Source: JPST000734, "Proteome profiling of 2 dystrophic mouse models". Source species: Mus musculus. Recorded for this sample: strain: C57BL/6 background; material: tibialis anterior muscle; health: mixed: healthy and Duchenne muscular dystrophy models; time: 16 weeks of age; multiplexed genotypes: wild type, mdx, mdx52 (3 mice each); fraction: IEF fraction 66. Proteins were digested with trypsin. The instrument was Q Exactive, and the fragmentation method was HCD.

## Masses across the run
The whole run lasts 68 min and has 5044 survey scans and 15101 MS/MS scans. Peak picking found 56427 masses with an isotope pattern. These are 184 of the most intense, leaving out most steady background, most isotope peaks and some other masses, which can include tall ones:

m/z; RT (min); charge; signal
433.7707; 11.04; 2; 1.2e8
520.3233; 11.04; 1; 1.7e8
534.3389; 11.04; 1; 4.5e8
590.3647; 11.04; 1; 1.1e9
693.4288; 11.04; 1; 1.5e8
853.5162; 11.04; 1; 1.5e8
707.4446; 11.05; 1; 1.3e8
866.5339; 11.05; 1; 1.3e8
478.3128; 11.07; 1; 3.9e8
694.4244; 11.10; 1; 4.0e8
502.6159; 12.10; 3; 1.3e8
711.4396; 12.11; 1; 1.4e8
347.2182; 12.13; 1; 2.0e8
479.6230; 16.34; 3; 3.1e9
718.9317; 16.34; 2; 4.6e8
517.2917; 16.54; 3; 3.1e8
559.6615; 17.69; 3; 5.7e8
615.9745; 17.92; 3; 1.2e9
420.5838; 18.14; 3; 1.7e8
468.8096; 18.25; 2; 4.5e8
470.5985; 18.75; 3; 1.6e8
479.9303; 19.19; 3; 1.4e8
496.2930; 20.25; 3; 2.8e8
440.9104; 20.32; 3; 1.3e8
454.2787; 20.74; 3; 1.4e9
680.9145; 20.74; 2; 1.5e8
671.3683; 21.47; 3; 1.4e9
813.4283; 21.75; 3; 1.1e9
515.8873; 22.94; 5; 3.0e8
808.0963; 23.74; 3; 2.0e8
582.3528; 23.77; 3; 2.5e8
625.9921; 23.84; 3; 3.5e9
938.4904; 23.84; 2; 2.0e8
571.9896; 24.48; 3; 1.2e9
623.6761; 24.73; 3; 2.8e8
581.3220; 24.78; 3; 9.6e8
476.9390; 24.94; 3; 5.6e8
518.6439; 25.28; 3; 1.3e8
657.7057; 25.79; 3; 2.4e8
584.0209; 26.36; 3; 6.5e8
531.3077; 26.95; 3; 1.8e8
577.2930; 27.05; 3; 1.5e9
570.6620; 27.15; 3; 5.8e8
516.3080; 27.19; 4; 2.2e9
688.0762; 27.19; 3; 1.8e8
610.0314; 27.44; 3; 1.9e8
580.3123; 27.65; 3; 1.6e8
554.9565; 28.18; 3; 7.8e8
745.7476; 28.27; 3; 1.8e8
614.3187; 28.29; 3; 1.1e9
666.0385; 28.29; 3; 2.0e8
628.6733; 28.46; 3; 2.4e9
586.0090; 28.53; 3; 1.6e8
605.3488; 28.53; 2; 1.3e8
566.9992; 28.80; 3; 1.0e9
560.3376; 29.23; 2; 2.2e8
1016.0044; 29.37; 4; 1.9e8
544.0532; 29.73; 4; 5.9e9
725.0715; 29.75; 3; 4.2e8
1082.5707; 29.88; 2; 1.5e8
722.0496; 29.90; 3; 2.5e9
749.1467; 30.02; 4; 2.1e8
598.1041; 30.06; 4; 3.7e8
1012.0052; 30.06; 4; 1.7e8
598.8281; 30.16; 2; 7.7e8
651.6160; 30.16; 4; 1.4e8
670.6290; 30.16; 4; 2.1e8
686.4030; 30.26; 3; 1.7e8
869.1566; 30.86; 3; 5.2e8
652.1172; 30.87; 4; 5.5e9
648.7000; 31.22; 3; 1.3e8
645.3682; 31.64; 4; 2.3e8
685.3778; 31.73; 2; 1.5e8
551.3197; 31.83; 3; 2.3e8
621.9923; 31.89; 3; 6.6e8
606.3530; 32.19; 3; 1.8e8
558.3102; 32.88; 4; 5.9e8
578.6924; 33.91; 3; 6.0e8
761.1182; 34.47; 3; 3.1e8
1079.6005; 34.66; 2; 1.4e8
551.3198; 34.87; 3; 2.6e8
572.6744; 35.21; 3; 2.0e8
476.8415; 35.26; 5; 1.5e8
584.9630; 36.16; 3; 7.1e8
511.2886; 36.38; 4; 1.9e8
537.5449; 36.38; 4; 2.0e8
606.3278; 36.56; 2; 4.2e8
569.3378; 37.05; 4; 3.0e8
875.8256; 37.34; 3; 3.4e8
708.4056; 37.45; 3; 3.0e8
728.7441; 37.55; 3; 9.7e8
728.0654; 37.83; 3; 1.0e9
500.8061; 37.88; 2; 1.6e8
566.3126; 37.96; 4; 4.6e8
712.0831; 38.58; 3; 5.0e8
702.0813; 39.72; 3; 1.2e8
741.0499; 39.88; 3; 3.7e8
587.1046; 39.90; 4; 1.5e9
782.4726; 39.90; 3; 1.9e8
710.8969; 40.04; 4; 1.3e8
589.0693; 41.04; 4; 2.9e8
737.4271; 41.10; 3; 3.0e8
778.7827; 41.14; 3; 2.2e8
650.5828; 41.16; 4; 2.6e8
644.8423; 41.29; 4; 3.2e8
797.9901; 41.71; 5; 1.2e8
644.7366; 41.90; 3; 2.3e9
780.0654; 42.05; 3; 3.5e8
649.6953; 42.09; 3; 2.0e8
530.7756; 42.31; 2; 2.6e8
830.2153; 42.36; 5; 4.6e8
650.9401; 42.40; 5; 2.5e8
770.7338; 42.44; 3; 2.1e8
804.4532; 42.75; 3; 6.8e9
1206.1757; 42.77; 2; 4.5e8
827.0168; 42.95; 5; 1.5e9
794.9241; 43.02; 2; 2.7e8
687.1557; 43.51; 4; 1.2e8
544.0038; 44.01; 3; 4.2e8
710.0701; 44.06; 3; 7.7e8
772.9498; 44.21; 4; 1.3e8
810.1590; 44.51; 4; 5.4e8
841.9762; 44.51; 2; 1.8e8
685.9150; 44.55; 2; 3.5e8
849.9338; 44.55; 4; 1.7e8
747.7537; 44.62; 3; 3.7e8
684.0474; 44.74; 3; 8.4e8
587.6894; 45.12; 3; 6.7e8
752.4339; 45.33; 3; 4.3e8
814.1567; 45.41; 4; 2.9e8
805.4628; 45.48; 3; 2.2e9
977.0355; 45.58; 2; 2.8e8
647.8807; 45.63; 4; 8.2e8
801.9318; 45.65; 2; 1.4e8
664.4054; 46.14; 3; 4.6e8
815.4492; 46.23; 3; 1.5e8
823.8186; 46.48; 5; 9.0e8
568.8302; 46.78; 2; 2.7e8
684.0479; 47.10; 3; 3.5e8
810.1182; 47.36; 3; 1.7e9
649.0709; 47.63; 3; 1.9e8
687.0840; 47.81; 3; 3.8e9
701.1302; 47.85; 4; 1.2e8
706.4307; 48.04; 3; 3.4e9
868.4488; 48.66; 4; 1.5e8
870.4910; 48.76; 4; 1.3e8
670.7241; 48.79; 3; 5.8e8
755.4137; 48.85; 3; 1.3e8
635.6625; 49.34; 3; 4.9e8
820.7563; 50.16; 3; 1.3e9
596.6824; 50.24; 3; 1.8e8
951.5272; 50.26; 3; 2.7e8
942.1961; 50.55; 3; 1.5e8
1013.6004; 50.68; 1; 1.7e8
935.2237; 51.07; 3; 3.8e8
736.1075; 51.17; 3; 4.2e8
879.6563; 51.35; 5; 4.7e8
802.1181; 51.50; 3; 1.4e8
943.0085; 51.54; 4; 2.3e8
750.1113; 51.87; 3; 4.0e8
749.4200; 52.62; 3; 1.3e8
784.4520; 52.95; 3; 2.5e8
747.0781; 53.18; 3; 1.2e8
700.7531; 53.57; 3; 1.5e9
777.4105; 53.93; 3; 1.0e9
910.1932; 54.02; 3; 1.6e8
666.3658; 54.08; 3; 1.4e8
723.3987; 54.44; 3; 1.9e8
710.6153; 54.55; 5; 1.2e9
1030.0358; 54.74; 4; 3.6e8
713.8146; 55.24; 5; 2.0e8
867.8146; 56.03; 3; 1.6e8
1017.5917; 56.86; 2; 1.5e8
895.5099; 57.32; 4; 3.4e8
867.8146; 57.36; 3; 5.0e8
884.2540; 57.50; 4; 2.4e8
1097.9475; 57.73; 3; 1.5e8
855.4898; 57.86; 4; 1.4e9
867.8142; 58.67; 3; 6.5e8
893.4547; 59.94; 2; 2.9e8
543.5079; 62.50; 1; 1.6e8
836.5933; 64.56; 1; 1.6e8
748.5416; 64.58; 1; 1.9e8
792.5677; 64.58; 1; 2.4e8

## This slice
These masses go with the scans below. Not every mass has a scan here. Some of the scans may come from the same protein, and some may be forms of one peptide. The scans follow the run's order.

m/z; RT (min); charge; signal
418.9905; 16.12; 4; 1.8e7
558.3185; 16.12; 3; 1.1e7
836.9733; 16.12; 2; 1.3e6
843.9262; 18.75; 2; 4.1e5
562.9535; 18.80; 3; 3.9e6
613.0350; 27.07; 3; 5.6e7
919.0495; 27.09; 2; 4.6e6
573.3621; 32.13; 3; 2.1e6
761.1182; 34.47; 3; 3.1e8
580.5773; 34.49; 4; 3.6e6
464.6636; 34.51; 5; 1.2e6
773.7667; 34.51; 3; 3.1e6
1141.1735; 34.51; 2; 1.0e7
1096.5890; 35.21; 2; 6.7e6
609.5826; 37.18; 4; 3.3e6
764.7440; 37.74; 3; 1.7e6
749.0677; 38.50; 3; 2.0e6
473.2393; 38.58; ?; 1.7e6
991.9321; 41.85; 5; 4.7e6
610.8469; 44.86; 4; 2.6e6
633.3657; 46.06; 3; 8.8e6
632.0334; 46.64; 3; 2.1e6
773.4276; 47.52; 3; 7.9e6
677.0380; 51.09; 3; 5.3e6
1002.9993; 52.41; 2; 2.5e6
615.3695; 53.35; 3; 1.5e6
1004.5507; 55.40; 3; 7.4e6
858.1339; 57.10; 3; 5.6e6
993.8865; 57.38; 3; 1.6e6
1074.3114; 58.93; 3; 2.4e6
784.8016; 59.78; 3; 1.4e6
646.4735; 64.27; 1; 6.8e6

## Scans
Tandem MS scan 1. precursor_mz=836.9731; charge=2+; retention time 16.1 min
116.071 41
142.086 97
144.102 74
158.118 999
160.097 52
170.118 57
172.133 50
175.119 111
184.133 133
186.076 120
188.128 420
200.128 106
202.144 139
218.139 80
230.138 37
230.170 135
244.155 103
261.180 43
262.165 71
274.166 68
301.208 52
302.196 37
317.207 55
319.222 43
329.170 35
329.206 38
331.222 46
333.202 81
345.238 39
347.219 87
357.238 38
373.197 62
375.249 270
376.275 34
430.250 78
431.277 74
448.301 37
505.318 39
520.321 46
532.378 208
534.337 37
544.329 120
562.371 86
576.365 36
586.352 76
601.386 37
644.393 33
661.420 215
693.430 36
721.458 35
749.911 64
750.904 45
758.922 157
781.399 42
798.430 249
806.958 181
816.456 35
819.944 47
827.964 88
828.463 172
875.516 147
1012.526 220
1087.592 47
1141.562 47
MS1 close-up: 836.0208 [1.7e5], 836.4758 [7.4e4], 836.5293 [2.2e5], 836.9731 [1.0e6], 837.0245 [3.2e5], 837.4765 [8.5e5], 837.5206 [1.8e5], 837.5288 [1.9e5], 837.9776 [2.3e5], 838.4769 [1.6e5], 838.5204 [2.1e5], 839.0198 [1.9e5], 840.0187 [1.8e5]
Marked peaks:
y1+ 175.119
y2+ 532.378
y3+ 661.420
y5+ 875.516
y7+ 1087.592
b1+ 301.208
b2+ 430.250
b3+ 586.352
b5+ 798.430
b7+ 1012.526
b8+ 1141.562
b9++ 749.911
y3-NH3+ 644.393
b5-NH3+ 781.399
precursor-H2O++ 827.964
precursor-NH3++ 828.463
cleaved tag 230.170
Suggested sequence: (+229.16)-AERPDVDEK(+229.16)R
Probability correct: 99%
Close rivals: none
From: Cytoplasmic dynein 1 heavy chain 1 (Dync1h1, Q9JHU4)

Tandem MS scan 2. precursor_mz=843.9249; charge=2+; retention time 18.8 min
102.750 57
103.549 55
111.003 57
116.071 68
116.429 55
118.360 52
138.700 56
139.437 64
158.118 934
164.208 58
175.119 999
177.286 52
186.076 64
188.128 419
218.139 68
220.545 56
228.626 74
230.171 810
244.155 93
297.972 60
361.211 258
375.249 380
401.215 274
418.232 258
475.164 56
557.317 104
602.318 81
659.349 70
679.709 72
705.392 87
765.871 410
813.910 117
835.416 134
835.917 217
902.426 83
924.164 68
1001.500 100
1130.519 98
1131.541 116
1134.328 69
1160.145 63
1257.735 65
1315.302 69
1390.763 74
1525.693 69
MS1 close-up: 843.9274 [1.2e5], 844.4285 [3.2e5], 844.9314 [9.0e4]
Marked peaks:
y1+ 175.119
y4+ 557.317
b1+ 361.211
b2+ 418.232
b4+ 602.318
b8+ 902.426
b9+ 1001.500
precursor-NH3++ 835.416
cleaved tag 230.171
precursor-NH3++ M+1 835.917
Suggested sequence: (+229.16)-MGPSGGEGVEPERR
Probability correct: 99%
Close rivals: none
From: LIM and SH3 domain protein 1 (Lasp1, Q61792)

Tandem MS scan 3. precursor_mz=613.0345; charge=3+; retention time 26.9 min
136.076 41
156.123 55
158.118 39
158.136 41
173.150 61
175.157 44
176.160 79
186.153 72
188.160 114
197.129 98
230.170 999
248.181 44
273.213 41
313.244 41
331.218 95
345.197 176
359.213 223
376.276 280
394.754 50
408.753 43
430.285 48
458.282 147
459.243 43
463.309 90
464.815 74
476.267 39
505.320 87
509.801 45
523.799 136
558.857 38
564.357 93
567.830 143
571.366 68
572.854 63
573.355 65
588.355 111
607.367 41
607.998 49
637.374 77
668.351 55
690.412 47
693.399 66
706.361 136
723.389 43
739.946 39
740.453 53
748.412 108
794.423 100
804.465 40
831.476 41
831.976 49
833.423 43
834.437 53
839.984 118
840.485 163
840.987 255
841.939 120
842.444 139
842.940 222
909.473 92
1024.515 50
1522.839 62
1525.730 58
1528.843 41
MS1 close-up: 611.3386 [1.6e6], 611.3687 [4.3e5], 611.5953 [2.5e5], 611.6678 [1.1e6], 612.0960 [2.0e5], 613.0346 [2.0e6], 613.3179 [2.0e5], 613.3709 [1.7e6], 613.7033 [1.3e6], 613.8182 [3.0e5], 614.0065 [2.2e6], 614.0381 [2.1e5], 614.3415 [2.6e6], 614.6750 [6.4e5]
Marked peaks:
y1+ 376.276
y2+ 463.309
y3+ 564.357
y4+ 693.399
y6+ 909.473
y8++ 690.412
y9++ 739.946
b1+ 359.213
b2+ 458.282
b3+ 571.366
b4++ 464.815
b6++ 572.854
b7++ 637.374
a1+ 331.218
a2+ 430.285
cleaved tag 230.170
b6++ M+1 573.355
y9++ M+1 740.453
Suggested sequence: (+229.16)-EVLK(+229.16)SEETSK(+229.16)
Probability correct: 99%
Close rivals: none
From: Ubiquitin-conjugating enzyme E2 K (Ube2k, P61087)

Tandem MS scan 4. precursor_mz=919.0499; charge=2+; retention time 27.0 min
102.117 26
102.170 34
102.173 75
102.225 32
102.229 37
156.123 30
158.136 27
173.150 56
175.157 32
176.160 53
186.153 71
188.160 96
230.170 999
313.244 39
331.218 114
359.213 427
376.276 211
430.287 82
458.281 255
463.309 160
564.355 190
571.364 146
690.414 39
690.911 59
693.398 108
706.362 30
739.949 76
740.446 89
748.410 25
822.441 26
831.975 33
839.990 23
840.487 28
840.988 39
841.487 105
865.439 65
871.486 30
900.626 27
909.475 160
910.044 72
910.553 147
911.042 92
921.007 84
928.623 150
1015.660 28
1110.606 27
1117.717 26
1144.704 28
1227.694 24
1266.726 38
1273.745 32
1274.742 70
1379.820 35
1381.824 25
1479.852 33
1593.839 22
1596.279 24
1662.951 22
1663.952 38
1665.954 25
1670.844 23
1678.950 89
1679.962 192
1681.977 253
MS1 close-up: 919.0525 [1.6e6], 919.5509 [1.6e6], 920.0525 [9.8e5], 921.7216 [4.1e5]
The same neutral mass as scan 3, at another charge and at about the same time. Shared peaks include that scan's b3+, y1+, y2+, y3+, y4+, y6+, y8++ and y9++.
Marked peaks:
y1+ 376.276
y2+ 463.309
y3+ 564.355
y4+ 693.398
y5+ 822.441
y6+ 909.475
y7+ 1266.726
y8+ 1379.820
y8++ 690.414
y9++ 739.949
b1+ 359.213
b2+ 458.281
b3+ 571.364
b4+ 928.623
b5+ 1015.660
b6+ 1144.704
b7+ 1273.745
a1+ 331.218
a2+ 430.287
a4+ 900.626
precursor-H2O++ 910.044
cleaved tag 230.170
y8++ M+1 690.911
y9++ M+1 740.446
precursor-H2O++ M+1 910.553
Suggested sequence: (+229.16)-EVLK(+229.16)SEETSK(+229.16)
Probability correct: 99%
Close rivals: none
From: Ubiquitin-conjugating enzyme E2 K (Ube2k, P61087)

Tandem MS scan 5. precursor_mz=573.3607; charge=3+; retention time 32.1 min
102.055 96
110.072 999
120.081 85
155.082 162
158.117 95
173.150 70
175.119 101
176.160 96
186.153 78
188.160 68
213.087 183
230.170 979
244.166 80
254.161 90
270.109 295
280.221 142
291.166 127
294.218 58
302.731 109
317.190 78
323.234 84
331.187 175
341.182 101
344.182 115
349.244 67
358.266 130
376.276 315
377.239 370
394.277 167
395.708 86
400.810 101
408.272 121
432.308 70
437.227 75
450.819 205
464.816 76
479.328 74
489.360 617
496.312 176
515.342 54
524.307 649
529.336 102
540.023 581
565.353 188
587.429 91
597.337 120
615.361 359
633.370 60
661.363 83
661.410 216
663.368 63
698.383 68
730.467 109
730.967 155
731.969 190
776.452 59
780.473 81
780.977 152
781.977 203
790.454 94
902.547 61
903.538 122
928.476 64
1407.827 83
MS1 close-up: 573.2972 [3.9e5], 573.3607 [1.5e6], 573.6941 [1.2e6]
Marked peaks:
y1+ 376.276
y2+ 489.360
y4+ 661.410
y5+ 790.454
y6+ 903.538
b1+ 587.429
b1++ 294.218
b2++ 408.272
b3++ 464.816
b4++ 529.336
b6++ 615.361
y1-H2O+ 358.266
immonium E 102.055
cleaved tag 230.170
Suggested sequence: (+229.16)-K(+229.16)K(+100.02)LEGDLK(+229.16)
Probability correct: 90%
Close rivals: none
From: Myosin-11 (Myh11, O08638)

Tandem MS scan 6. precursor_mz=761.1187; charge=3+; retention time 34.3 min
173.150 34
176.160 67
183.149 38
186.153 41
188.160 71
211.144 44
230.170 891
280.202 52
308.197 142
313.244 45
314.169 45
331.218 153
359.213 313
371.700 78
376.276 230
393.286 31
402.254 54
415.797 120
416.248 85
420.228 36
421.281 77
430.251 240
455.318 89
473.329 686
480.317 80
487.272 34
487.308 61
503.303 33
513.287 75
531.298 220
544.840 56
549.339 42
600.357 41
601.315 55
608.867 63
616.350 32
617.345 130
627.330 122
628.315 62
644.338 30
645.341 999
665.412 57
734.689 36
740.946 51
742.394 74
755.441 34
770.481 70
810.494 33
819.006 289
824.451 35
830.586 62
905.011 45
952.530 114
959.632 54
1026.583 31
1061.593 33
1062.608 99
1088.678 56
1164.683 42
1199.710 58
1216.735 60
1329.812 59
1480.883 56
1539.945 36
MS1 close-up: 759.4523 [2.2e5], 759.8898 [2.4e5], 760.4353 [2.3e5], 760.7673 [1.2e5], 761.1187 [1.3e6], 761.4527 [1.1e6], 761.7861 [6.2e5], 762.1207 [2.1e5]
Marked peaks:
y1+ 376.276
y2+ 473.329
y3+ 830.586
y3++ 415.797
y4+ 959.632
y4++ 480.317
y5+ 1088.678
y5++ 544.840
y6+ 1216.735
y6++ 608.867
y7+ 1329.812
y7++ 665.412
y9+ 1539.945
y9++ 770.481
y10++ 819.006
b1+ 359.213
b2+ 430.251
b3+ 531.298
b4+ 645.341
b5+ 742.394
b7+ 952.530
b12++ 905.011
y2-H2O+ 455.318
y6-NH3+ 1199.710
y6-NH3++ 600.357
y10-NH3++ 810.494
b3-H2O+ 513.287
b4-H2O+ 627.330
b4-NH3+ 628.315
a1+ 331.218
a2+ 402.254
a3+ 503.303
a4+ 617.345
precursor-NH3+++ 755.441
internal PI-CO 183.149
internal PI 211.144
internal PPI 308.197
internal PPII 421.281
internal EK(+229.16) 487.308
internal PPIIQ 549.339
internal EEK(+229.16) 616.350
cleaved tag 230.170
Suggested sequence: (+229.16)-EATNPPIIQEEK(+229.16)PK(+229.16)
Probability correct: 99%
Close rivals: none
From: Protein disulfide-isomerase A3 (Pdia3, P27773)

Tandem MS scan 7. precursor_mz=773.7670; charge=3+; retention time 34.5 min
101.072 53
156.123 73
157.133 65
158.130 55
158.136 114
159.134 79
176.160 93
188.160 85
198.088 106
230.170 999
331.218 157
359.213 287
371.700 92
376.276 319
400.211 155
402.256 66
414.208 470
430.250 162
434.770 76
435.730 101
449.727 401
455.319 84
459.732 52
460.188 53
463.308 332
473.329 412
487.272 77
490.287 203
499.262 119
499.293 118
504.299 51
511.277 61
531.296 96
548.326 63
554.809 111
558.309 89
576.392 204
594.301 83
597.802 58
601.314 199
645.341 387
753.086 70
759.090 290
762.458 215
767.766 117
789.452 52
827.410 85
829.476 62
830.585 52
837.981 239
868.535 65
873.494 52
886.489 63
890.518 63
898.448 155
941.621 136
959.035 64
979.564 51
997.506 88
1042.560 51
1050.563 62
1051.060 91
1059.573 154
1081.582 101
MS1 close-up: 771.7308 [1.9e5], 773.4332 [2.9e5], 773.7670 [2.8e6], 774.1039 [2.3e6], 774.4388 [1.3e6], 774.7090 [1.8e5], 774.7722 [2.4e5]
Against scan 6, this peptide measures about 37.94 Da heavier. Recurring here: that scan's b1+, b2+, b3+, b4+, y1+, y2+ and y3+. Shifted by that mass, divided by the ion's charge: scan 6's y4++ to 499.293, y9++ to 789.452, y10++ to 837.981.
Marked peaks:
y1+ 376.276
y2+ 473.329
y3+ 830.585
y4++ 499.293
y9++ 789.452
y10++ 837.981
b1+ 359.213
b2+ 430.250
b3+ 531.296
b4+ 645.341
y2-H2O+ 455.319
y4-H2O+ 979.564
y4-H2O++ 490.287
y5-H2O++ 554.809
y11-NH3++ 886.489
a1+ 331.218
a2+ 402.256
precursor-H2O+++ 767.766
immonium Q 101.072
cleaved tag 230.170
Suggested sequence: (+229.16)-EATNPPIIQEEK(+229.16)PK(+229.16) with a calcium ion in place of two protons (+37.947 Da); the site is not settled
Probability correct: 90%
Close rivals: none
From: Protein disulfide-isomerase A3 (Pdia3, P27773)

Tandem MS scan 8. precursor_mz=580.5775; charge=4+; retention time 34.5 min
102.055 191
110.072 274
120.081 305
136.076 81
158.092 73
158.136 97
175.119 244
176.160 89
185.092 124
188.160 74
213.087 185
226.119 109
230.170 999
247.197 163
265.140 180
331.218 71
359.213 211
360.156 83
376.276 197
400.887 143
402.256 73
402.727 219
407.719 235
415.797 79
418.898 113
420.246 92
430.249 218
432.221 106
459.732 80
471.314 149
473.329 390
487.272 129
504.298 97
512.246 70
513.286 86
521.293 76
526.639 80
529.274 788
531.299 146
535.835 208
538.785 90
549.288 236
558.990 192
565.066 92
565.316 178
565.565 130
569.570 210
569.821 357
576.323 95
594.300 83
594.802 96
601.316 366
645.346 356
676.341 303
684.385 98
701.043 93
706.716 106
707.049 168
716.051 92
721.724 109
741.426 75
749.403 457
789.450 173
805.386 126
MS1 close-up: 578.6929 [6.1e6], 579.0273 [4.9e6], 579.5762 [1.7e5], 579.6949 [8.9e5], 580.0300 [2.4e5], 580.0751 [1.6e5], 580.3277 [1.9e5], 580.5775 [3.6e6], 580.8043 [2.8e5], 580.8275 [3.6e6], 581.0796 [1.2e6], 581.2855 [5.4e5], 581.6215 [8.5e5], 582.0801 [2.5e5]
The same neutral mass as scan 7, at another charge and at about the same time. A modification may sit on another residue here, which would move the fragments between the two sites. The peaks in common include scan 7's b1+, b2+, b3+, b4+, y1+, y2+ and y9++.
Marked peaks:
y1+ 376.276
y2+ 473.329
y3++ 415.797
y6+++ 418.898
y7++ 684.385
y9++ 789.450
y9+++ 526.639
y10+++ 558.990
b1+ 359.213
b2+ 430.249
b3+ 531.299
b4+ 645.346
y4-H2O++ 471.314
b3-H2O+ 513.286
a1+ 331.218
a2+ 402.256
precursor-NH3++++ 576.323
immonium E 102.055
cleaved tag 230.170
Suggested sequence: (+229.16)-EATNPPIIQEEK(+229.16)PK(+229.16) with a calcium ion in place of two protons (+37.947 Da) (unlocalised)
Probability correct: 90%
Close rivals: none
From: Protein disulfide-isomerase A3 (Pdia3, P27773)

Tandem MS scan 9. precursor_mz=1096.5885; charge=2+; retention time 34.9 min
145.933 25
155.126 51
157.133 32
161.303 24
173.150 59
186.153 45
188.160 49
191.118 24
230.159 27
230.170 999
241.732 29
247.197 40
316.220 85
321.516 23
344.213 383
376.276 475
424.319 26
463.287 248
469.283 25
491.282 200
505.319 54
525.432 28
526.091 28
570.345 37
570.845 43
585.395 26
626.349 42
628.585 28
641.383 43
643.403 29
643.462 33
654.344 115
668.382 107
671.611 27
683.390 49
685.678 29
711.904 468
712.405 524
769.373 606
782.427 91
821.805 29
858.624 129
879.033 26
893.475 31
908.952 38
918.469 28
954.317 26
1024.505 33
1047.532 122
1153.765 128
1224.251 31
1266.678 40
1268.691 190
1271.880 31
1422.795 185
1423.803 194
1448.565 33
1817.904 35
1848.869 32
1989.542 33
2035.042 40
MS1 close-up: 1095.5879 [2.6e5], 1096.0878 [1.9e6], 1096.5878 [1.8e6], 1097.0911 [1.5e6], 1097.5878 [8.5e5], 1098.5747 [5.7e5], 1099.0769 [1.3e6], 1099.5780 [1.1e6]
Marked peaks:
y1+ 376.276
y2+ 505.319
y3+ 668.382
y4+ 782.427
y7++ 683.390
y8+ 1422.795
y8++ 711.904
b1+ 344.213
b2+ 491.282
b3+ 654.344
b4+ 769.373
a1+ 316.220
a2+ 463.287
a3+ 626.349
internal GPEK(+229.16) 641.383
cleaved tag 230.170
y8++ M+1 712.405
y8+ M+1 1423.803
Suggested sequence: (+229.16)-NFYDGPEK(+229.16)NYEK(+229.16) with an M+1 precursor
Probability correct: 99%
Close rivals: none
From: NADH dehydrogenase [ubiquinone] 1 beta subcomplex subunit 5, mitochondrial (Ndufb5, Q9CQH3)

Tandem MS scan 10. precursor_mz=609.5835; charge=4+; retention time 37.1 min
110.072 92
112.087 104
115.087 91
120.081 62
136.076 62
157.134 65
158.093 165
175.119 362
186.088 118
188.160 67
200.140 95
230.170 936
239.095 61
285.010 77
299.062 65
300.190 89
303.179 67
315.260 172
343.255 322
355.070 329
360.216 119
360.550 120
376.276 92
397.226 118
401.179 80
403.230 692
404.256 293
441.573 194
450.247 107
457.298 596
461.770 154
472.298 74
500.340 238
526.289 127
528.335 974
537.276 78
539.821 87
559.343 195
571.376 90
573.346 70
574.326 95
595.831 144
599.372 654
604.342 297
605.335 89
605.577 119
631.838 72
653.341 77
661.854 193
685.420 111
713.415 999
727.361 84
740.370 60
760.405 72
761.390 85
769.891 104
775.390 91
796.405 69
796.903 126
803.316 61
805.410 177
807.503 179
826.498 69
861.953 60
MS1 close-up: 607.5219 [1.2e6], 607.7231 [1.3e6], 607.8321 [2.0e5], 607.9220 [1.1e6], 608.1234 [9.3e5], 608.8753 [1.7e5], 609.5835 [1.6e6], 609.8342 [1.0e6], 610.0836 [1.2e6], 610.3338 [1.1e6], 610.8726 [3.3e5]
Marked peaks:
y1+ 175.119
y3+ 303.179
y4+ 450.247
y5+ 807.503
y5++ 404.256
y6++ 461.770
y7++ 539.821
y7+++ 360.216
y8++ 604.342
y8+++ 403.230
y9++ 661.854
y9+++ 441.573
y11++ 769.891
y12++ 805.410
y12+++ 537.276
y13++ 861.953
b1+ 343.255
b2+ 457.298
b3+ 528.335
b4+ 599.372
b5+ 713.415
b6+ 826.498
y1-NH3+ 158.093
y8-NH3++ 595.831
y9-NH3++ 653.341
y12-H2O++ 796.405
y12-NH3++ 796.903
a1+ 315.260
a3+ 500.340
a4+ 571.376
a5+ 685.420
internal NA 186.088
internal DER 401.179
immonium R-NH3 112.087
immonium F 120.081
cleaved tag 230.170
y7+++ M+1 360.550
Suggested sequence: (+229.16)-INAANIATDDERDK(+229.16)FAGR
Probability correct: 99%
Close rivals: none
From: Sodium/potassium-transporting ATPase subunit beta-2 (Atp1b2, P14231)

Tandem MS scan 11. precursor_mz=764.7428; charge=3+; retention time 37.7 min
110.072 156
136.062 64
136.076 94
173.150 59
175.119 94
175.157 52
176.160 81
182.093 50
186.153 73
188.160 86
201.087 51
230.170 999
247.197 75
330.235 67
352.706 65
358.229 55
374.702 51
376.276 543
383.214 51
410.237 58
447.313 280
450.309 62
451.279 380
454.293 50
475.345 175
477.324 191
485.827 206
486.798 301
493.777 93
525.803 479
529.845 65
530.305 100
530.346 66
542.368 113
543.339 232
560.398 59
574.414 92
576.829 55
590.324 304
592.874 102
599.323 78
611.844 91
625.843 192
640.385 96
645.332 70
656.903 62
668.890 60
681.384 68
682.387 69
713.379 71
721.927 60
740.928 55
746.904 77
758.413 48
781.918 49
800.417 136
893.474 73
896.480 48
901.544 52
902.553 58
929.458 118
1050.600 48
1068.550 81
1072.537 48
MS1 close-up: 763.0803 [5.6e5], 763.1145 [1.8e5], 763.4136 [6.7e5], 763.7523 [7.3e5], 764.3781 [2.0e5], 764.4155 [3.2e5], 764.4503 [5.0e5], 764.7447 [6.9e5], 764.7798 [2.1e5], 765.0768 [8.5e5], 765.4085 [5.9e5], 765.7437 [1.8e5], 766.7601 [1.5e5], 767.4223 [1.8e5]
Marked peaks:
y1+ 376.276
y2+ 477.324
y3+ 640.385
y4+ 800.417
y5+ 929.458
b1+ 358.229
b5+ 1050.600
b5++ 525.803
b6++ 590.324
b7++ 625.843
b8++ 682.387
b9++ 746.904
a1+ 330.235
immonium Y 136.076
cleaved tag 230.170
Suggested sequence: (+229.16)-QGK(+229.16)YDEAIEC(+57.02)YTK(+229.16)
Probability correct: 99%
Close rivals: none
From: RNA polymerase II-associated protein 3 (Rpap3, Q9D706)

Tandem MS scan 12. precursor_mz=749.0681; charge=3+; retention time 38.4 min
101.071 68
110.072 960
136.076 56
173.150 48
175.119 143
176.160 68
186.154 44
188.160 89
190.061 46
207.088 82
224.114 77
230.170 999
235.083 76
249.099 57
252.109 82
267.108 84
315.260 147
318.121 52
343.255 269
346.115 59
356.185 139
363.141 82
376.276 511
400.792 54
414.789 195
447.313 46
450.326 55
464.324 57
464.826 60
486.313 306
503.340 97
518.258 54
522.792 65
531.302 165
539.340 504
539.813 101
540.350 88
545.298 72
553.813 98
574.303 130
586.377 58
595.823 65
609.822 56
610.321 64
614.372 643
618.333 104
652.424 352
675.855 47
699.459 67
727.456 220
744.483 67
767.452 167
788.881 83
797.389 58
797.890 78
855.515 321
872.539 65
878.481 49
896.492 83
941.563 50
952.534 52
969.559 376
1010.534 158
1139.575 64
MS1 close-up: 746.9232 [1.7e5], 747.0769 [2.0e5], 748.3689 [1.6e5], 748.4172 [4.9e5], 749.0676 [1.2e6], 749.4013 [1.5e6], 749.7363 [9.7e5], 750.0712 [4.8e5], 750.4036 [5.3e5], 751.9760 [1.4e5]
Marked peaks:
y1+ 376.276
y2+ 539.340
y3+ 652.424
y4+ 767.452
y5+ 896.492
y6+ 1010.534
y7+ 1139.575
b1+ 343.255
b2+ 486.313
b3+ 614.372
b4+ 727.456
b5+ 855.515
b6+ 969.559
b7++ 553.813
b8++ 618.333
b11++ 797.389
y5-H2O+ 878.481
b6-NH3+ 952.534
b7-NH3++ 545.298
b8-NH3++ 609.822
b11-NH3++ 788.881
a1+ 315.260
a3+ 586.377
a4+ 699.459
a6+ 941.563
internal NH-CO 224.114
internal HE-H2O 249.099
internal NH 252.109
internal HE 267.108
immonium Q 101.071
immonium H 110.072
immonium Y 136.076
cleaved tag 230.170
b8-NH3++ M+1 610.321
b11++ M+1 797.890
Suggested sequence: (+229.16)-IE(+14.02)QLQNHENEDIYK(+229.16)
Probability correct: 90%
Close rivals: none
From: Importin subunit alpha-3 (Kpna4, O35343)

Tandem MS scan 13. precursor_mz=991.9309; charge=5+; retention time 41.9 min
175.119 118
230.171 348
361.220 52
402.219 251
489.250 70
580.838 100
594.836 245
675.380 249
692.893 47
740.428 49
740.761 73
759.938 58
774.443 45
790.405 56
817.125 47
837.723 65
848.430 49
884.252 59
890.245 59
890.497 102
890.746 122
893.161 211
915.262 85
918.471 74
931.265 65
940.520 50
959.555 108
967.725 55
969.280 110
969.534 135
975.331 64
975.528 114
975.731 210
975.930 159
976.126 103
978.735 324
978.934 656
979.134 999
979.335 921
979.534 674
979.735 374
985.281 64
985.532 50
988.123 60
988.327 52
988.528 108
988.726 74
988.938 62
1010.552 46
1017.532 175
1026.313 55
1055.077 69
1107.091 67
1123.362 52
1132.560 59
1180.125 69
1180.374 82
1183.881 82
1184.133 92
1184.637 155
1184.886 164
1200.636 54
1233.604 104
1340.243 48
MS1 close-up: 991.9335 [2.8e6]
Marked peaks:
y1+ 175.119
y3+ 361.220
y6+ 675.380
y7+ 790.405
y8+ 918.471
y9+ 1017.532
y10+ 1132.560
y11+ 1233.604
b2+ 402.219
b3+ 489.250
b8++ 594.836
b10++ 692.893
b15+++ 740.761
b16+++ 774.443
precursor-CH4SO^5 978.934
precursor-H2O^5 988.123
precursor-NH3^5 988.327
cleaved tag 230.171
precursor-CH4SO^5 M+1 979.134
precursor-CH4SO^5 M+2 979.335
precursor-CH4SO^5 M+3 979.534
precursor-NH3^5 M+1 988.528
precursor-NH3^5 M+2 988.726
Suggested sequence: (+229.16)-GDSPASSK(+229.16)PVSIN(+0.98)YK(+229.16)TEIDK(+229.16)PSQM(+15.99)QVTDVQDNSISVR with an M+1 precursor
Probability correct: 45%
Close rivals: (+229.16)-GDSPASSK(+229.16)PVSINYK(+229.16)TEIDK(+229.16)PSQM(+15.99)QVTDVQDNSISVR with an M+2 precursor, probability 15%; (+229.16)-GDSPASSK(+229.16)PVSINYK(+229.16)TEIDK(+229.16)PSQ(+0.98)M(+15.99)QVTDVQDNSISVR with an M+1 precursor, probability 10%; (+229.16)-GDSPASSK(+229.16)PVSINYK(+229.16)TEIDK(+229.16)PSQM(+15.99)Q(+0.98)VTDVQDNSISVR with an M+1 precursor, probability 10%; none of these, probability 20%
From: Fibronectin (Fn1, P11276)

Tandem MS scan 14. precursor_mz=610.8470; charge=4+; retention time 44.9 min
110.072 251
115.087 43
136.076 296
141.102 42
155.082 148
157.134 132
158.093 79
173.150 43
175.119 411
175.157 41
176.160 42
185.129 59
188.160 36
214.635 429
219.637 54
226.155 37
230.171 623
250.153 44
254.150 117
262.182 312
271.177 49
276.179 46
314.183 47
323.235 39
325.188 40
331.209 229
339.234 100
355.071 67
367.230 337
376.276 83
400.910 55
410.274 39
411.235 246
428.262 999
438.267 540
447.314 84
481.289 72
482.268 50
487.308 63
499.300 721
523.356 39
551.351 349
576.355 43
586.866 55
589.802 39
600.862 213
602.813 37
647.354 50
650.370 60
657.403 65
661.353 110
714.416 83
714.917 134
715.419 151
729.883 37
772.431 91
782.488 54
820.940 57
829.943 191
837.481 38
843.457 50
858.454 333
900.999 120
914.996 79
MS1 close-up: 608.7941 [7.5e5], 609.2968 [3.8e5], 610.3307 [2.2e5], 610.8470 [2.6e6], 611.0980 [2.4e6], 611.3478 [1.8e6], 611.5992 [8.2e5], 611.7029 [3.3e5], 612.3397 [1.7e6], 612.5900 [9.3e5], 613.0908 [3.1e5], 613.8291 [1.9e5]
Marked peaks:
y1+ 175.119
y3+ 331.209
y4+ 428.262
y4++ 214.635
y5+ 499.300
y5++ 250.153
y8+ 782.488
b1+ 367.230
b2+ 438.267
b2++ 219.637
b3+ 551.351
b3++ 276.179
b4+ 714.416
b5+ 843.457
b6++ 600.862
b6+++ 400.910
b7++ 657.403
b8++ 714.917
b9++ 772.431
b10++ 829.943
b11++ 858.454
b12++ 914.996
y1-NH3+ 158.093
y3-NH3+ 314.183
y4-NH3+ 411.235
y5-NH3+ 482.268
b10-H2O++ 820.940
a1+ 339.234
a2+ 410.274
a3+ 523.356
internal PG 155.082
internal AI-CO 157.134
internal AI 185.129
internal PGV 254.150
internal APGV 325.188
internal EK(+229.16) 487.308
internal YEK(+229.16) 650.370
internal EK(+229.16)LD 715.419
immonium H 110.072
immonium Y 136.076
cleaved tag 230.171
Suggested sequence: (+229.16)-HAIYEK(+229.16)LDDDGLIAPGVR
Probability correct: 99%
Close rivals: none
From: DNA-directed RNA polymerase II subunit RPB2 (Polr2b, Q8CFI7)

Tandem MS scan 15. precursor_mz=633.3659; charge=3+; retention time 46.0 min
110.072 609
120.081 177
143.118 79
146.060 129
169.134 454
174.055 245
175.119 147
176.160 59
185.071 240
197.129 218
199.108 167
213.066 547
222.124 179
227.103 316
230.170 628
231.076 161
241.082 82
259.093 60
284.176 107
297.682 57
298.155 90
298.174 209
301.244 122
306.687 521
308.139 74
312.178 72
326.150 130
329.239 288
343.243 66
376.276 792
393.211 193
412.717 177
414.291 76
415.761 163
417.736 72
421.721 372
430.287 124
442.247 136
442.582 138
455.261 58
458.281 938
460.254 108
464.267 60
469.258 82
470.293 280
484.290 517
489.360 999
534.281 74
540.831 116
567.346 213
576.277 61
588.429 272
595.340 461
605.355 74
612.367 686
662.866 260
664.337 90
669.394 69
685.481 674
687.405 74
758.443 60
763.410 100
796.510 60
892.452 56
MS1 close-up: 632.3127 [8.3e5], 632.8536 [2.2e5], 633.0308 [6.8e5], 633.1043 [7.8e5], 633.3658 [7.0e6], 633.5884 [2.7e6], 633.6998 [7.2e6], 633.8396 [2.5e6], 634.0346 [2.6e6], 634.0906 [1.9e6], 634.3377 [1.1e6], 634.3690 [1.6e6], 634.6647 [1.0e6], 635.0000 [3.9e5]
Marked peaks:
y1+ 376.276
y2+ 489.360
y3+ 588.429
y4+ 685.481
y4++ 343.243
b1+ 329.239
b2+ 458.281
b3+ 595.340
b3++ 298.174
b4++ 393.211
b5++ 421.721
y5-H2O+ 796.510
b5-H2O++ 412.717
b6-H2O++ 469.258
a1+ 301.244
a2+ 430.287
a3+ 567.346
internal PV-CO 169.134
internal PV 197.129
internal EP-CO 199.108
internal EP 227.103
internal EE-H2O 241.082
internal EE 259.093
immonium H 110.072
cleaved tag 230.170
Suggested sequence: (+229.16)-VEHW(+3.99)GLEEPVLK(+229.16)
Probability correct: 90%
Close rivals: none
From: H-2 class II histocompatibility antigen, A-B alpha chain (H2-Aa, P14434) (or a close relative)

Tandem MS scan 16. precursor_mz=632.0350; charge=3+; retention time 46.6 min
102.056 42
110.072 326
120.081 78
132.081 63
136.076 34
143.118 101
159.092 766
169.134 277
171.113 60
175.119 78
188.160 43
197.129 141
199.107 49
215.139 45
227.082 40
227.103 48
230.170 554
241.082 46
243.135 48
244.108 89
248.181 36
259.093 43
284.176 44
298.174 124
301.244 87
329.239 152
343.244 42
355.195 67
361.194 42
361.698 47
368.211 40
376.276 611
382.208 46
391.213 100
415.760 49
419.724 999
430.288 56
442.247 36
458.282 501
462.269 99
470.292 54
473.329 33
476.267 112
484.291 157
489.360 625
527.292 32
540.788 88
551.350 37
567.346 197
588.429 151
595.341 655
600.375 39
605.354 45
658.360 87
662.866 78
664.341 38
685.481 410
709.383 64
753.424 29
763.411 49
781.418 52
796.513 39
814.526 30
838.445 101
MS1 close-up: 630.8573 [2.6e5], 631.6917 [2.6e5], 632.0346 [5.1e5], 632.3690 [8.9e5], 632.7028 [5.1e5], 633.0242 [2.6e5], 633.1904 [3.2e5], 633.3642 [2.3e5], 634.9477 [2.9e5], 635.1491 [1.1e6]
Relative to scan 15, the neutral mass is about 3.99 Da lighter. Recurring here: that scan's b2+, b3+, b3++, y1+, y2+, y3+, y4+ and y4++. Moved by the same mass, divided by the ion's charge: scan 15's b4++ to 391.213, b5++ to 419.724.
Marked peaks:
y1+ 376.276
y2+ 489.360
y3+ 588.429
y4+ 685.481
y4++ 343.244
y5+ 814.526
b1+ 329.239
b2+ 458.282
b3+ 595.341
b3++ 298.174
b4+ 781.418
b4++ 391.213
b5+ 838.445
b5++ 419.724
b6++ 476.267
b7++ 540.788
y5-H2O+ 796.513
b4-H2O+ 763.411
b4-H2O++ 382.208
a1+ 301.244
a2+ 430.288
a3+ 567.346
a4+ 753.424
internal GL-CO 143.118
internal PV-CO 169.134
internal GL 171.113
internal PV 197.129
internal EP-CO 199.107
internal LE-CO 215.139
internal EP 227.103
internal EE-H2O 241.082
internal LE 243.135
internal WG 244.108
internal EE 259.093
immonium E 102.056
immonium H 110.072
immonium W 159.092
cleaved tag 230.170
Suggested sequence: (+229.16)-VEHWGLEEPVLK(+229.16)
Probability correct: 99%
Close rivals: none
From: H-2 class II histocompatibility antigen, A-B alpha chain (H2-Aa, P14434) (or a close relative)

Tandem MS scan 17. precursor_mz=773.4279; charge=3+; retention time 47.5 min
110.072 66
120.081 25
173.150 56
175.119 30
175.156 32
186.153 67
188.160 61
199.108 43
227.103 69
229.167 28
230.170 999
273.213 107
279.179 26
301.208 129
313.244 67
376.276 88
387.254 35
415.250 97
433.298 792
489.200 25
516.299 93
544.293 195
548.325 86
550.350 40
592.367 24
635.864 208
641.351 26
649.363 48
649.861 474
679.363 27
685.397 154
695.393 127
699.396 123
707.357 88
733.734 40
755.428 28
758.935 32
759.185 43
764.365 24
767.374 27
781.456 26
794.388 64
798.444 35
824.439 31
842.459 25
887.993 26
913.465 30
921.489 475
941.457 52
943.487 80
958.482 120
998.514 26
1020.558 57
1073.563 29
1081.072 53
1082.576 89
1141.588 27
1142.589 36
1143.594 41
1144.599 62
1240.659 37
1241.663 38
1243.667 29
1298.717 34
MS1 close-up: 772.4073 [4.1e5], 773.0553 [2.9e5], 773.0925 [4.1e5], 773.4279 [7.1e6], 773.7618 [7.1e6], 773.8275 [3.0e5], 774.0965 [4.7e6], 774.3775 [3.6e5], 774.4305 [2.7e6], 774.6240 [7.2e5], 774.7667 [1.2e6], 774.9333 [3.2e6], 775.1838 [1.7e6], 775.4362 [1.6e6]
Marked peaks:
y1+ 376.276
y2+ 433.298
y3+ 548.325
y4+ 695.393
y5+ 824.439
y6+ 921.489
y7+ 1020.558
y11++ 887.993
b1+ 301.208
b2+ 415.250
b3+ 544.293
b4+ 707.357
b5+ 794.388
b6+ 941.457
b7+ 1298.717
b7++ 649.861
b8++ 699.396
b12++ 943.487
b7-NH3++ 641.351
a1+ 273.213
a2+ 387.254
a3+ 516.299
a4+ 679.363
a6+ 913.465
internal PE-CO 199.108
internal PE 227.103
internal PEFD 489.200
internal SFK(+229.16) 592.367
internal YSFK(+229.16) 755.428
immonium F 120.081
cleaved tag 230.170
Suggested sequence: (+229.16)-ANEYSFK(+229.16)VPEFDGK(+229.16)
Probability correct: 99%
Close rivals: none
From: [Pyruvate dehydrogenase [acetyl-transferring]]-phosphatase 1, mitochondrial (Pdp1, Q3UV70)

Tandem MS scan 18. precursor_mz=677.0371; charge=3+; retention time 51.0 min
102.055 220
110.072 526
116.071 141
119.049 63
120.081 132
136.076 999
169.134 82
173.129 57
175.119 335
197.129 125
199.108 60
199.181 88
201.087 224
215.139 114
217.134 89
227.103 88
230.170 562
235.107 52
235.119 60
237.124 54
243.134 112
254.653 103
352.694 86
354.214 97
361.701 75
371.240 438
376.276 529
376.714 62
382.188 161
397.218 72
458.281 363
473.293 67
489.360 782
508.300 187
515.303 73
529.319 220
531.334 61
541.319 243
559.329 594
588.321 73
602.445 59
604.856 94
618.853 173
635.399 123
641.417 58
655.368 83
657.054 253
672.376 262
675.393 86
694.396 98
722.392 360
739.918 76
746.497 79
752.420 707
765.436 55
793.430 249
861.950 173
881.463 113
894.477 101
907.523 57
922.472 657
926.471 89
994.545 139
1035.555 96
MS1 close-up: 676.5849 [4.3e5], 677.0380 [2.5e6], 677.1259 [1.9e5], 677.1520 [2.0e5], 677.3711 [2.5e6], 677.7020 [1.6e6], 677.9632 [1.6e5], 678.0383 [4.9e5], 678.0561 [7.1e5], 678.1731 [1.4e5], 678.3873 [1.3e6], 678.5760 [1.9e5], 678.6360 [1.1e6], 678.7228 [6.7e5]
Marked peaks:
y1+ 175.119
y3+ 371.240
y4+ 508.300
y4++ 254.653
y5+ 655.368
y6+ 752.420
y6++ 376.714
y7+ 881.463
y8+ 994.545
b1+ 458.281
b2+ 559.329
b3+ 722.392
b3++ 361.701
b4+ 793.430
b4++ 397.218
b5+ 922.472
b6+ 1035.555
y3-NH3+ 354.214
b2-H2O+ 541.319
b3-H2O++ 352.694
a2+ 531.334
a3+ 694.396
a4+ 765.436
a5+ 894.477
internal PV-CO 169.134
internal PV 197.129
internal EP-CO 199.108
internal AE 201.087
internal EI-CO 215.139
internal EP 227.103
internal YA 235.107
internal HP 235.119
internal EI 243.134
internal PFH 382.188
immonium E 102.055
immonium H 110.072
immonium F 120.081
immonium Y 136.076
cleaved tag 230.170
Suggested sequence: (+229.16)-K(+100.02)TYAEILEPFHPVR
Probability correct: 90%
Close rivals: none
From: NADH dehydrogenase [ubiquinone] 1 subunit C2 (Ndufc2, Q9CQ54)

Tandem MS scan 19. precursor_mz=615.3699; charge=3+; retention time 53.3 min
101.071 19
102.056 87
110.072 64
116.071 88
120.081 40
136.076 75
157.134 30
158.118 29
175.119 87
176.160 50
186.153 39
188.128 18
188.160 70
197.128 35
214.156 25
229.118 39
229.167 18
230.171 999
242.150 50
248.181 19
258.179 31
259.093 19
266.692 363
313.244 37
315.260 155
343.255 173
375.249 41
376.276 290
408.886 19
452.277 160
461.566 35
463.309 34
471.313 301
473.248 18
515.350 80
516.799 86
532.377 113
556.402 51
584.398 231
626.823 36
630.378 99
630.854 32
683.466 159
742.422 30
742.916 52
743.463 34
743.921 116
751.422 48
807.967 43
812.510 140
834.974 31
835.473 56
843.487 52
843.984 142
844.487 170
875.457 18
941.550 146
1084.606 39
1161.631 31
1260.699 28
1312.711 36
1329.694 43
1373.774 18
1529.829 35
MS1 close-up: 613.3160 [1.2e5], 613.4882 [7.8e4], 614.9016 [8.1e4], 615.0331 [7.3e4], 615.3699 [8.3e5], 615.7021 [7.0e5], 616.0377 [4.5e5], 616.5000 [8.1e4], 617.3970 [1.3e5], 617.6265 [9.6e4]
Marked peaks:
y1+ 175.119
y2+ 532.377
y2++ 266.692
y5++ 452.277
y6++ 516.799
y8+ 1260.699
y8++ 630.854
y9+ 1373.774
y10++ 751.422
b1+ 343.255
b2+ 471.313
b3+ 584.398
b5+ 812.510
b6+ 941.550
b9+ 1312.711
y2-NH3+ 515.350
y2-NH3++ 258.179
y10-H2O++ 742.422
y10-NH3++ 742.916
a1+ 315.260
a3+ 556.402
internal QL-CO 214.156
internal EV 229.118
internal QL 242.150
internal EE 259.093
immonium Q 101.071
immonium E 102.056
cleaved tag 230.171
Suggested sequence: (+229.16)-LQLEVEEQ(+0.98)LK(+229.16)R
Probability correct: 60%
Close rivals: (+229.16)-LQLVEEEQ(+0.98)LK(+229.16)R, probability 35%
From: HAUS augmin-like complex subunit 4 (Haus4, Q8BFT2), if the peptide is right

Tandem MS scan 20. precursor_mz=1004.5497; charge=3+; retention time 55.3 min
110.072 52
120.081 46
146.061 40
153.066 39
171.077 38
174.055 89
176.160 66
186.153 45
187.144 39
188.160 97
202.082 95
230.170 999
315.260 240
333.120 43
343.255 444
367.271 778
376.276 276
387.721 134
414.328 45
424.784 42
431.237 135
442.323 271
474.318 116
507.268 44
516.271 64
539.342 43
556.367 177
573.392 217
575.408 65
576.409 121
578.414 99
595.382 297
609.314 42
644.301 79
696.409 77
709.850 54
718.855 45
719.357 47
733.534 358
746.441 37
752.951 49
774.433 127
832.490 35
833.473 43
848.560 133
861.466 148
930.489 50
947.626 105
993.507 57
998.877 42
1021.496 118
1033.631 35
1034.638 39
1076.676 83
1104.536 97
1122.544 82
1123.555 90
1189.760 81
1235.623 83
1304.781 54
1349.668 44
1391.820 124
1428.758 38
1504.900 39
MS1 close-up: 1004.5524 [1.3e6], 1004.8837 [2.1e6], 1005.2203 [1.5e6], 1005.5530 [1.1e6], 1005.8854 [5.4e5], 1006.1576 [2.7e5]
Marked peaks:
y1+ 376.276
y2+ 733.534
y2++ 367.271
y3+ 848.560
y3++ 424.784
y4+ 947.626
y4++ 474.318
y5+ 1076.676
y6+ 1189.760
y6++ 595.382
y7+ 1304.781
y8+ 1391.820
y8++ 696.409
y9+ 1504.900
y9++ 752.951
b1+ 343.255
b2+ 442.323
b3+ 556.367
b4+ 774.433
b5+ 861.466
b6+ 1021.496
b7+ 1122.544
b8+ 1235.623
b9+ 1349.668
b3-NH3+ 539.342
b7-H2O+ 1104.536
a1+ 315.260
a2+ 414.328
a4+ 746.441
a5+ 833.473
a6+ 993.507
precursor-NH3+++ 998.877
internal NS 202.082
internal NW(+31.99) 333.120
cleaved tag 230.170
b7+ M+1 1123.555
Suggested sequence: (+229.16)-LVNW(+31.99)SC(+57.02)TLNSAISDIEVDK(+229.16)K(+229.16)
Probability correct: 90%
Close rivals: none
From: Valine--tRNA ligase (Vars1, Q9Z1Q9)

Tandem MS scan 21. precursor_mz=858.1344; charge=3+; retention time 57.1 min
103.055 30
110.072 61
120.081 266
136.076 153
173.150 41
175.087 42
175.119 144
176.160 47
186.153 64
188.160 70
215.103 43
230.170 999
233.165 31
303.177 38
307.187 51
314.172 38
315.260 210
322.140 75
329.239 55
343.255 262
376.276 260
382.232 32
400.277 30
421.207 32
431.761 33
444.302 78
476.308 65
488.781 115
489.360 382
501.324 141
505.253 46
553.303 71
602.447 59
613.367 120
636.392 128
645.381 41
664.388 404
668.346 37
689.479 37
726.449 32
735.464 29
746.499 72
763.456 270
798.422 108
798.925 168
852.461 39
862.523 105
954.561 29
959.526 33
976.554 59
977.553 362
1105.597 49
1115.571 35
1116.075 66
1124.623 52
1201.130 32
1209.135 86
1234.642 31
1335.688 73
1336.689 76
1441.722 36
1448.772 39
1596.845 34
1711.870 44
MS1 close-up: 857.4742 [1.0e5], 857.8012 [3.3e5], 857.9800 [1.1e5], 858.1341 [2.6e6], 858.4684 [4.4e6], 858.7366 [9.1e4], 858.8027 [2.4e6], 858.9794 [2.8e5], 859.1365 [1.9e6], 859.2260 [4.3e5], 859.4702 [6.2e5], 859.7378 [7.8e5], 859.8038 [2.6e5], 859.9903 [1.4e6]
Marked peaks: no assignments
Suggested sequence: unknown

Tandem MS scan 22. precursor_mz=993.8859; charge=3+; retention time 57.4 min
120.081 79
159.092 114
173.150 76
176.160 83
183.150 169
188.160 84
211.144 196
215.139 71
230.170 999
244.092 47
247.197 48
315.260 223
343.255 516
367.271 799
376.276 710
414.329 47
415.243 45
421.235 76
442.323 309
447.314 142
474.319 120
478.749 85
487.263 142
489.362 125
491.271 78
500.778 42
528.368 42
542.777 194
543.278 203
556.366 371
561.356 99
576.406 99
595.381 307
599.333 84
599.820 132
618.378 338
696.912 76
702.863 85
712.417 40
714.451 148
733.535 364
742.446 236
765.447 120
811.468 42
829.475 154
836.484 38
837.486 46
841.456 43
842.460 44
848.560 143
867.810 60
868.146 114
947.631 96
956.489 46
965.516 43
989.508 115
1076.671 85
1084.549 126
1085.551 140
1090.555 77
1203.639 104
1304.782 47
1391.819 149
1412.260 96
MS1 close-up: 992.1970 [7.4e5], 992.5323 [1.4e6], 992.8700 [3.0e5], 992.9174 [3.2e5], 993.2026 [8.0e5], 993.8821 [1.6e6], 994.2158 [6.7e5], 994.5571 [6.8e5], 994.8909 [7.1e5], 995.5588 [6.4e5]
Compared with scan 20, the neutral mass is about 31.99 Da lighter. Shared peaks include that scan's y2++, y3+, y4+, y4++, y5+, y6++, y7+ and y8+. Shifted by that mass: that scan's b4+ to 742.446, b5+ to 829.475, b6+ to 989.508, b7+ to 1090.555, b8+ to 1203.639.
Marked peaks:
y1+ 376.276
y2+ 733.535
y2++ 367.271
y3+ 848.560
y4+ 947.631
y4++ 474.319
y5+ 1076.671
y6++ 595.381
y7+ 1304.782
y8+ 1391.819
b1+ 343.255
b2+ 442.323
b3+ 556.366
b4+ 742.446
b5+ 829.475
b6+ 989.508
b7+ 1090.555
b8+ 1203.639
b5-H2O+ 811.468
a1+ 315.260
a2+ 414.329
a3+ 528.368
a4+ 714.451
internal TL 215.139
immonium W 159.092
cleaved tag 230.170
Suggested sequence: (+229.16)-LVNWSC(+57.02)TLNSAISDIEVDK(+229.16)K(+229.16)
Probability correct: 99%
Close rivals: none
From: Valine--tRNA ligase (Vars1, Q9Z1Q9)

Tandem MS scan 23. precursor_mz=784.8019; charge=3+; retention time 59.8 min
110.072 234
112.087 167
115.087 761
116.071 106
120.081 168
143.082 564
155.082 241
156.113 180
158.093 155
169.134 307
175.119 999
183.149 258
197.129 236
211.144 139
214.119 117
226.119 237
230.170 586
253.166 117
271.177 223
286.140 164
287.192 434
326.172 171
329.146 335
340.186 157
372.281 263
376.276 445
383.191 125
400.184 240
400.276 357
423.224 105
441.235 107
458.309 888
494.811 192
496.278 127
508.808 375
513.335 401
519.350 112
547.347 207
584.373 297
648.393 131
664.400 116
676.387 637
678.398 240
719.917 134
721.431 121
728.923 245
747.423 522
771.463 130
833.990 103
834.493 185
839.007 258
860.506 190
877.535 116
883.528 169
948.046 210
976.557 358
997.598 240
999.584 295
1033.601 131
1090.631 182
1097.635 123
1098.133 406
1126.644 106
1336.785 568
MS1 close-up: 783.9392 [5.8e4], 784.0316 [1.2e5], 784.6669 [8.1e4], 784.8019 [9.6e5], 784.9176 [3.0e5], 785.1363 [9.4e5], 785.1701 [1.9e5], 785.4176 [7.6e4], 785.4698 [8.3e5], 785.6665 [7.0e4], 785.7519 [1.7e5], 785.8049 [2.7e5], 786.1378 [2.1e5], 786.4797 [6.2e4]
Marked peaks:
y1+ 175.119
y4+ 458.309
y9+ 997.598
y10+ 1126.644
y12+ 1336.785
y15++ 839.007
y18++ 1033.601
b1+ 287.192
b2+ 400.276
b3+ 547.347
b4+ 676.387
b5+ 747.423
b6+ 860.506
b7++ 508.808
b10++ 678.398
b11++ 728.923
b13++ 833.990
b14++ 883.528
b15++ 948.046
b16++ 976.557
y1-NH3+ 158.093
y2-NH3+ 271.177
b7-NH3+ 999.584
b11-H2O++ 719.917
a2+ 372.281
a3+ 519.350
a4+ 648.393
internal PV-CO 169.134
internal PL-CO 183.149
internal PV 197.129
internal PL 211.144
internal VEG 286.140
internal PVE 326.172
internal PLE 340.186
internal PVEG 383.191
internal PLET 441.235
internal PVEGL 496.278
immonium R-NH3 112.087
immonium F 120.081
cleaved tag 230.170
b13++ M+1 834.493
Suggested sequence: (+229.16)-GIFEALRPLETLPVEGLIR
Probability correct: 99%
Close rivals: none
From: Cytoplasmic dynein 1 heavy chain 1 (Dync1h1, Q9JHU4)

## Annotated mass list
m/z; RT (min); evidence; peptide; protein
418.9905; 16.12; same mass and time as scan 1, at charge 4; (+229.16)-AERPDVDEK(+229.16)R; Dync1h1
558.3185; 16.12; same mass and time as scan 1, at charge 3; (+229.16)-AERPDVDEK(+229.16)R; Dync1h1
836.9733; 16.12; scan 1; (+229.16)-AERPDVDEK(+229.16)R; Dync1h1
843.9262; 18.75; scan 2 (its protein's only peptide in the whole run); (+229.16)-MGPSGGEGVEPERR; Lasp1 (rests on one peptide)
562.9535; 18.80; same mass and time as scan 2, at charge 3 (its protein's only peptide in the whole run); (+229.16)-MGPSGGEGVEPERR; Lasp1 (rests on one peptide)
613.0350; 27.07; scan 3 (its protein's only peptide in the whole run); (+229.16)-EVLK(+229.16)SEETSK(+229.16); Ube2k (rests on one peptide)
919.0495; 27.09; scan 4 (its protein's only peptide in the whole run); (+229.16)-EVLK(+229.16)SEETSK(+229.16); Ube2k (rests on one peptide)
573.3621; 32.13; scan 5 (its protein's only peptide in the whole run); (+229.16)-K(+229.16)K(+100.02)LEGDLK(+229.16); Myh11 (rests on one peptide)
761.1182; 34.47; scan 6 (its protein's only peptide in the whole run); (+229.16)-EATNPPIIQEEK(+229.16)PK(+229.16); Pdia3 (rests on one peptide)
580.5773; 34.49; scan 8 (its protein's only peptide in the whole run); (+229.16)-EATNPPIIQEEK(+229.16)PK(+229.16) with a calcium ion in place of two protons (+37.947 Da) (unlocalised); Pdia3 (rests on one peptide)
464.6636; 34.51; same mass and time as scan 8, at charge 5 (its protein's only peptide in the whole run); (+229.16)-EATNPPIIQEEK(+229.16)PK(+229.16) with a calcium ion in place of two protons (+37.947 Da) (unlocalised); Pdia3 (rests on one peptide)
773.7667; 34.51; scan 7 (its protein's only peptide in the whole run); (+229.16)-EATNPPIIQEEK(+229.16)PK(+229.16) with a calcium ion in place of two protons (+37.947 Da) (unlocalised); Pdia3 (rests on one peptide)
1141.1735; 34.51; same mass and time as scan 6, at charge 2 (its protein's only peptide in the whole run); (+229.16)-EATNPPIIQEEK(+229.16)PK(+229.16); Pdia3 (rests on one peptide)
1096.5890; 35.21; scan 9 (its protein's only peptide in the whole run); (+229.16)-NFYDGPEK(+229.16)NYEK(+229.16) with an M+1 precursor; Ndufb5 (rests on one peptide)
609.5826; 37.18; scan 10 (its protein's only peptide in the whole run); (+229.16)-INAANIATDDERDK(+229.16)FAGR; Atp1b2 (rests on one peptide)
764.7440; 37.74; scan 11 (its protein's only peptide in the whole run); (+229.16)-QGK(+229.16)YDEAIEC(+57.02)YTK(+229.16); Rpap3 (rests on one peptide)
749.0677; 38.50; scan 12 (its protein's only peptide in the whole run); (+229.16)-IE(+14.02)QLQNHENEDIYK(+229.16); Kpna4 (rests on one peptide)
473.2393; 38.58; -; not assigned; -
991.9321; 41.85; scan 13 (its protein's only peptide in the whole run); (+229.16)-GDSPASSK(+229.16)PVSIN(+0.98)YK(+229.16)TEIDK(+229.16)PSQM(+15.99)QVTDVQDNSISVR with an M+1 precursor (uncertain); Fn1 (rests on one peptide)
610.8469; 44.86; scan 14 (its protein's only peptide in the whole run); (+229.16)-HAIYEK(+229.16)LDDDGLIAPGVR; Polr2b (rests on one peptide)
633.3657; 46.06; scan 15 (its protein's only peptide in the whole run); (+229.16)-VEHW(+3.99)GLEEPVLK(+229.16); H2-Aa (or a close relative) (rests on one peptide)
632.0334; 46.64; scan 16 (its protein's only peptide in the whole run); (+229.16)-VEHWGLEEPVLK(+229.16); H2-Aa (or a close relative) (rests on one peptide)
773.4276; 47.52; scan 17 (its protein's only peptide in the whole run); (+229.16)-ANEYSFK(+229.16)VPEFDGK(+229.16); Pdp1 (rests on one peptide)
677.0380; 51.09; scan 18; (+229.16)-K(+100.02)TYAEILEPFHPVR; Ndufc2
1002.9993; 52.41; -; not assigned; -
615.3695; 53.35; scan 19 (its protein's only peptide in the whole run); (+229.16)-LQLEVEEQ(+0.98)LK(+229.16)R (uncertain); Haus4, if the peptide is right (rests on one peptide)
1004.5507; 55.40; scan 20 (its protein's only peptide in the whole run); (+229.16)-LVNW(+31.99)SC(+57.02)TLNSAISDIEVDK(+229.16)K(+229.16); Vars1 (rests on one peptide)
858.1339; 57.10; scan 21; not assigned; -
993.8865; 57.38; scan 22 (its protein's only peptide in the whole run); (+229.16)-LVNWSC(+57.02)TLNSAISDIEVDK(+229.16)K(+229.16); Vars1 (rests on one peptide)
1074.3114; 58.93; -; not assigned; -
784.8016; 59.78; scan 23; (+229.16)-GIFEALRPLETLPVEGLIR; Dync1h1
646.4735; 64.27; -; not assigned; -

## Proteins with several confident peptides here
- Scans 1 and 23: 2 peptides of Cytoplasmic dynein 1 heavy chain 1 (Dync1h1, Q9JHU4). These scans cover residues 2803-2821 and 3717-3726 of its 4644 residues.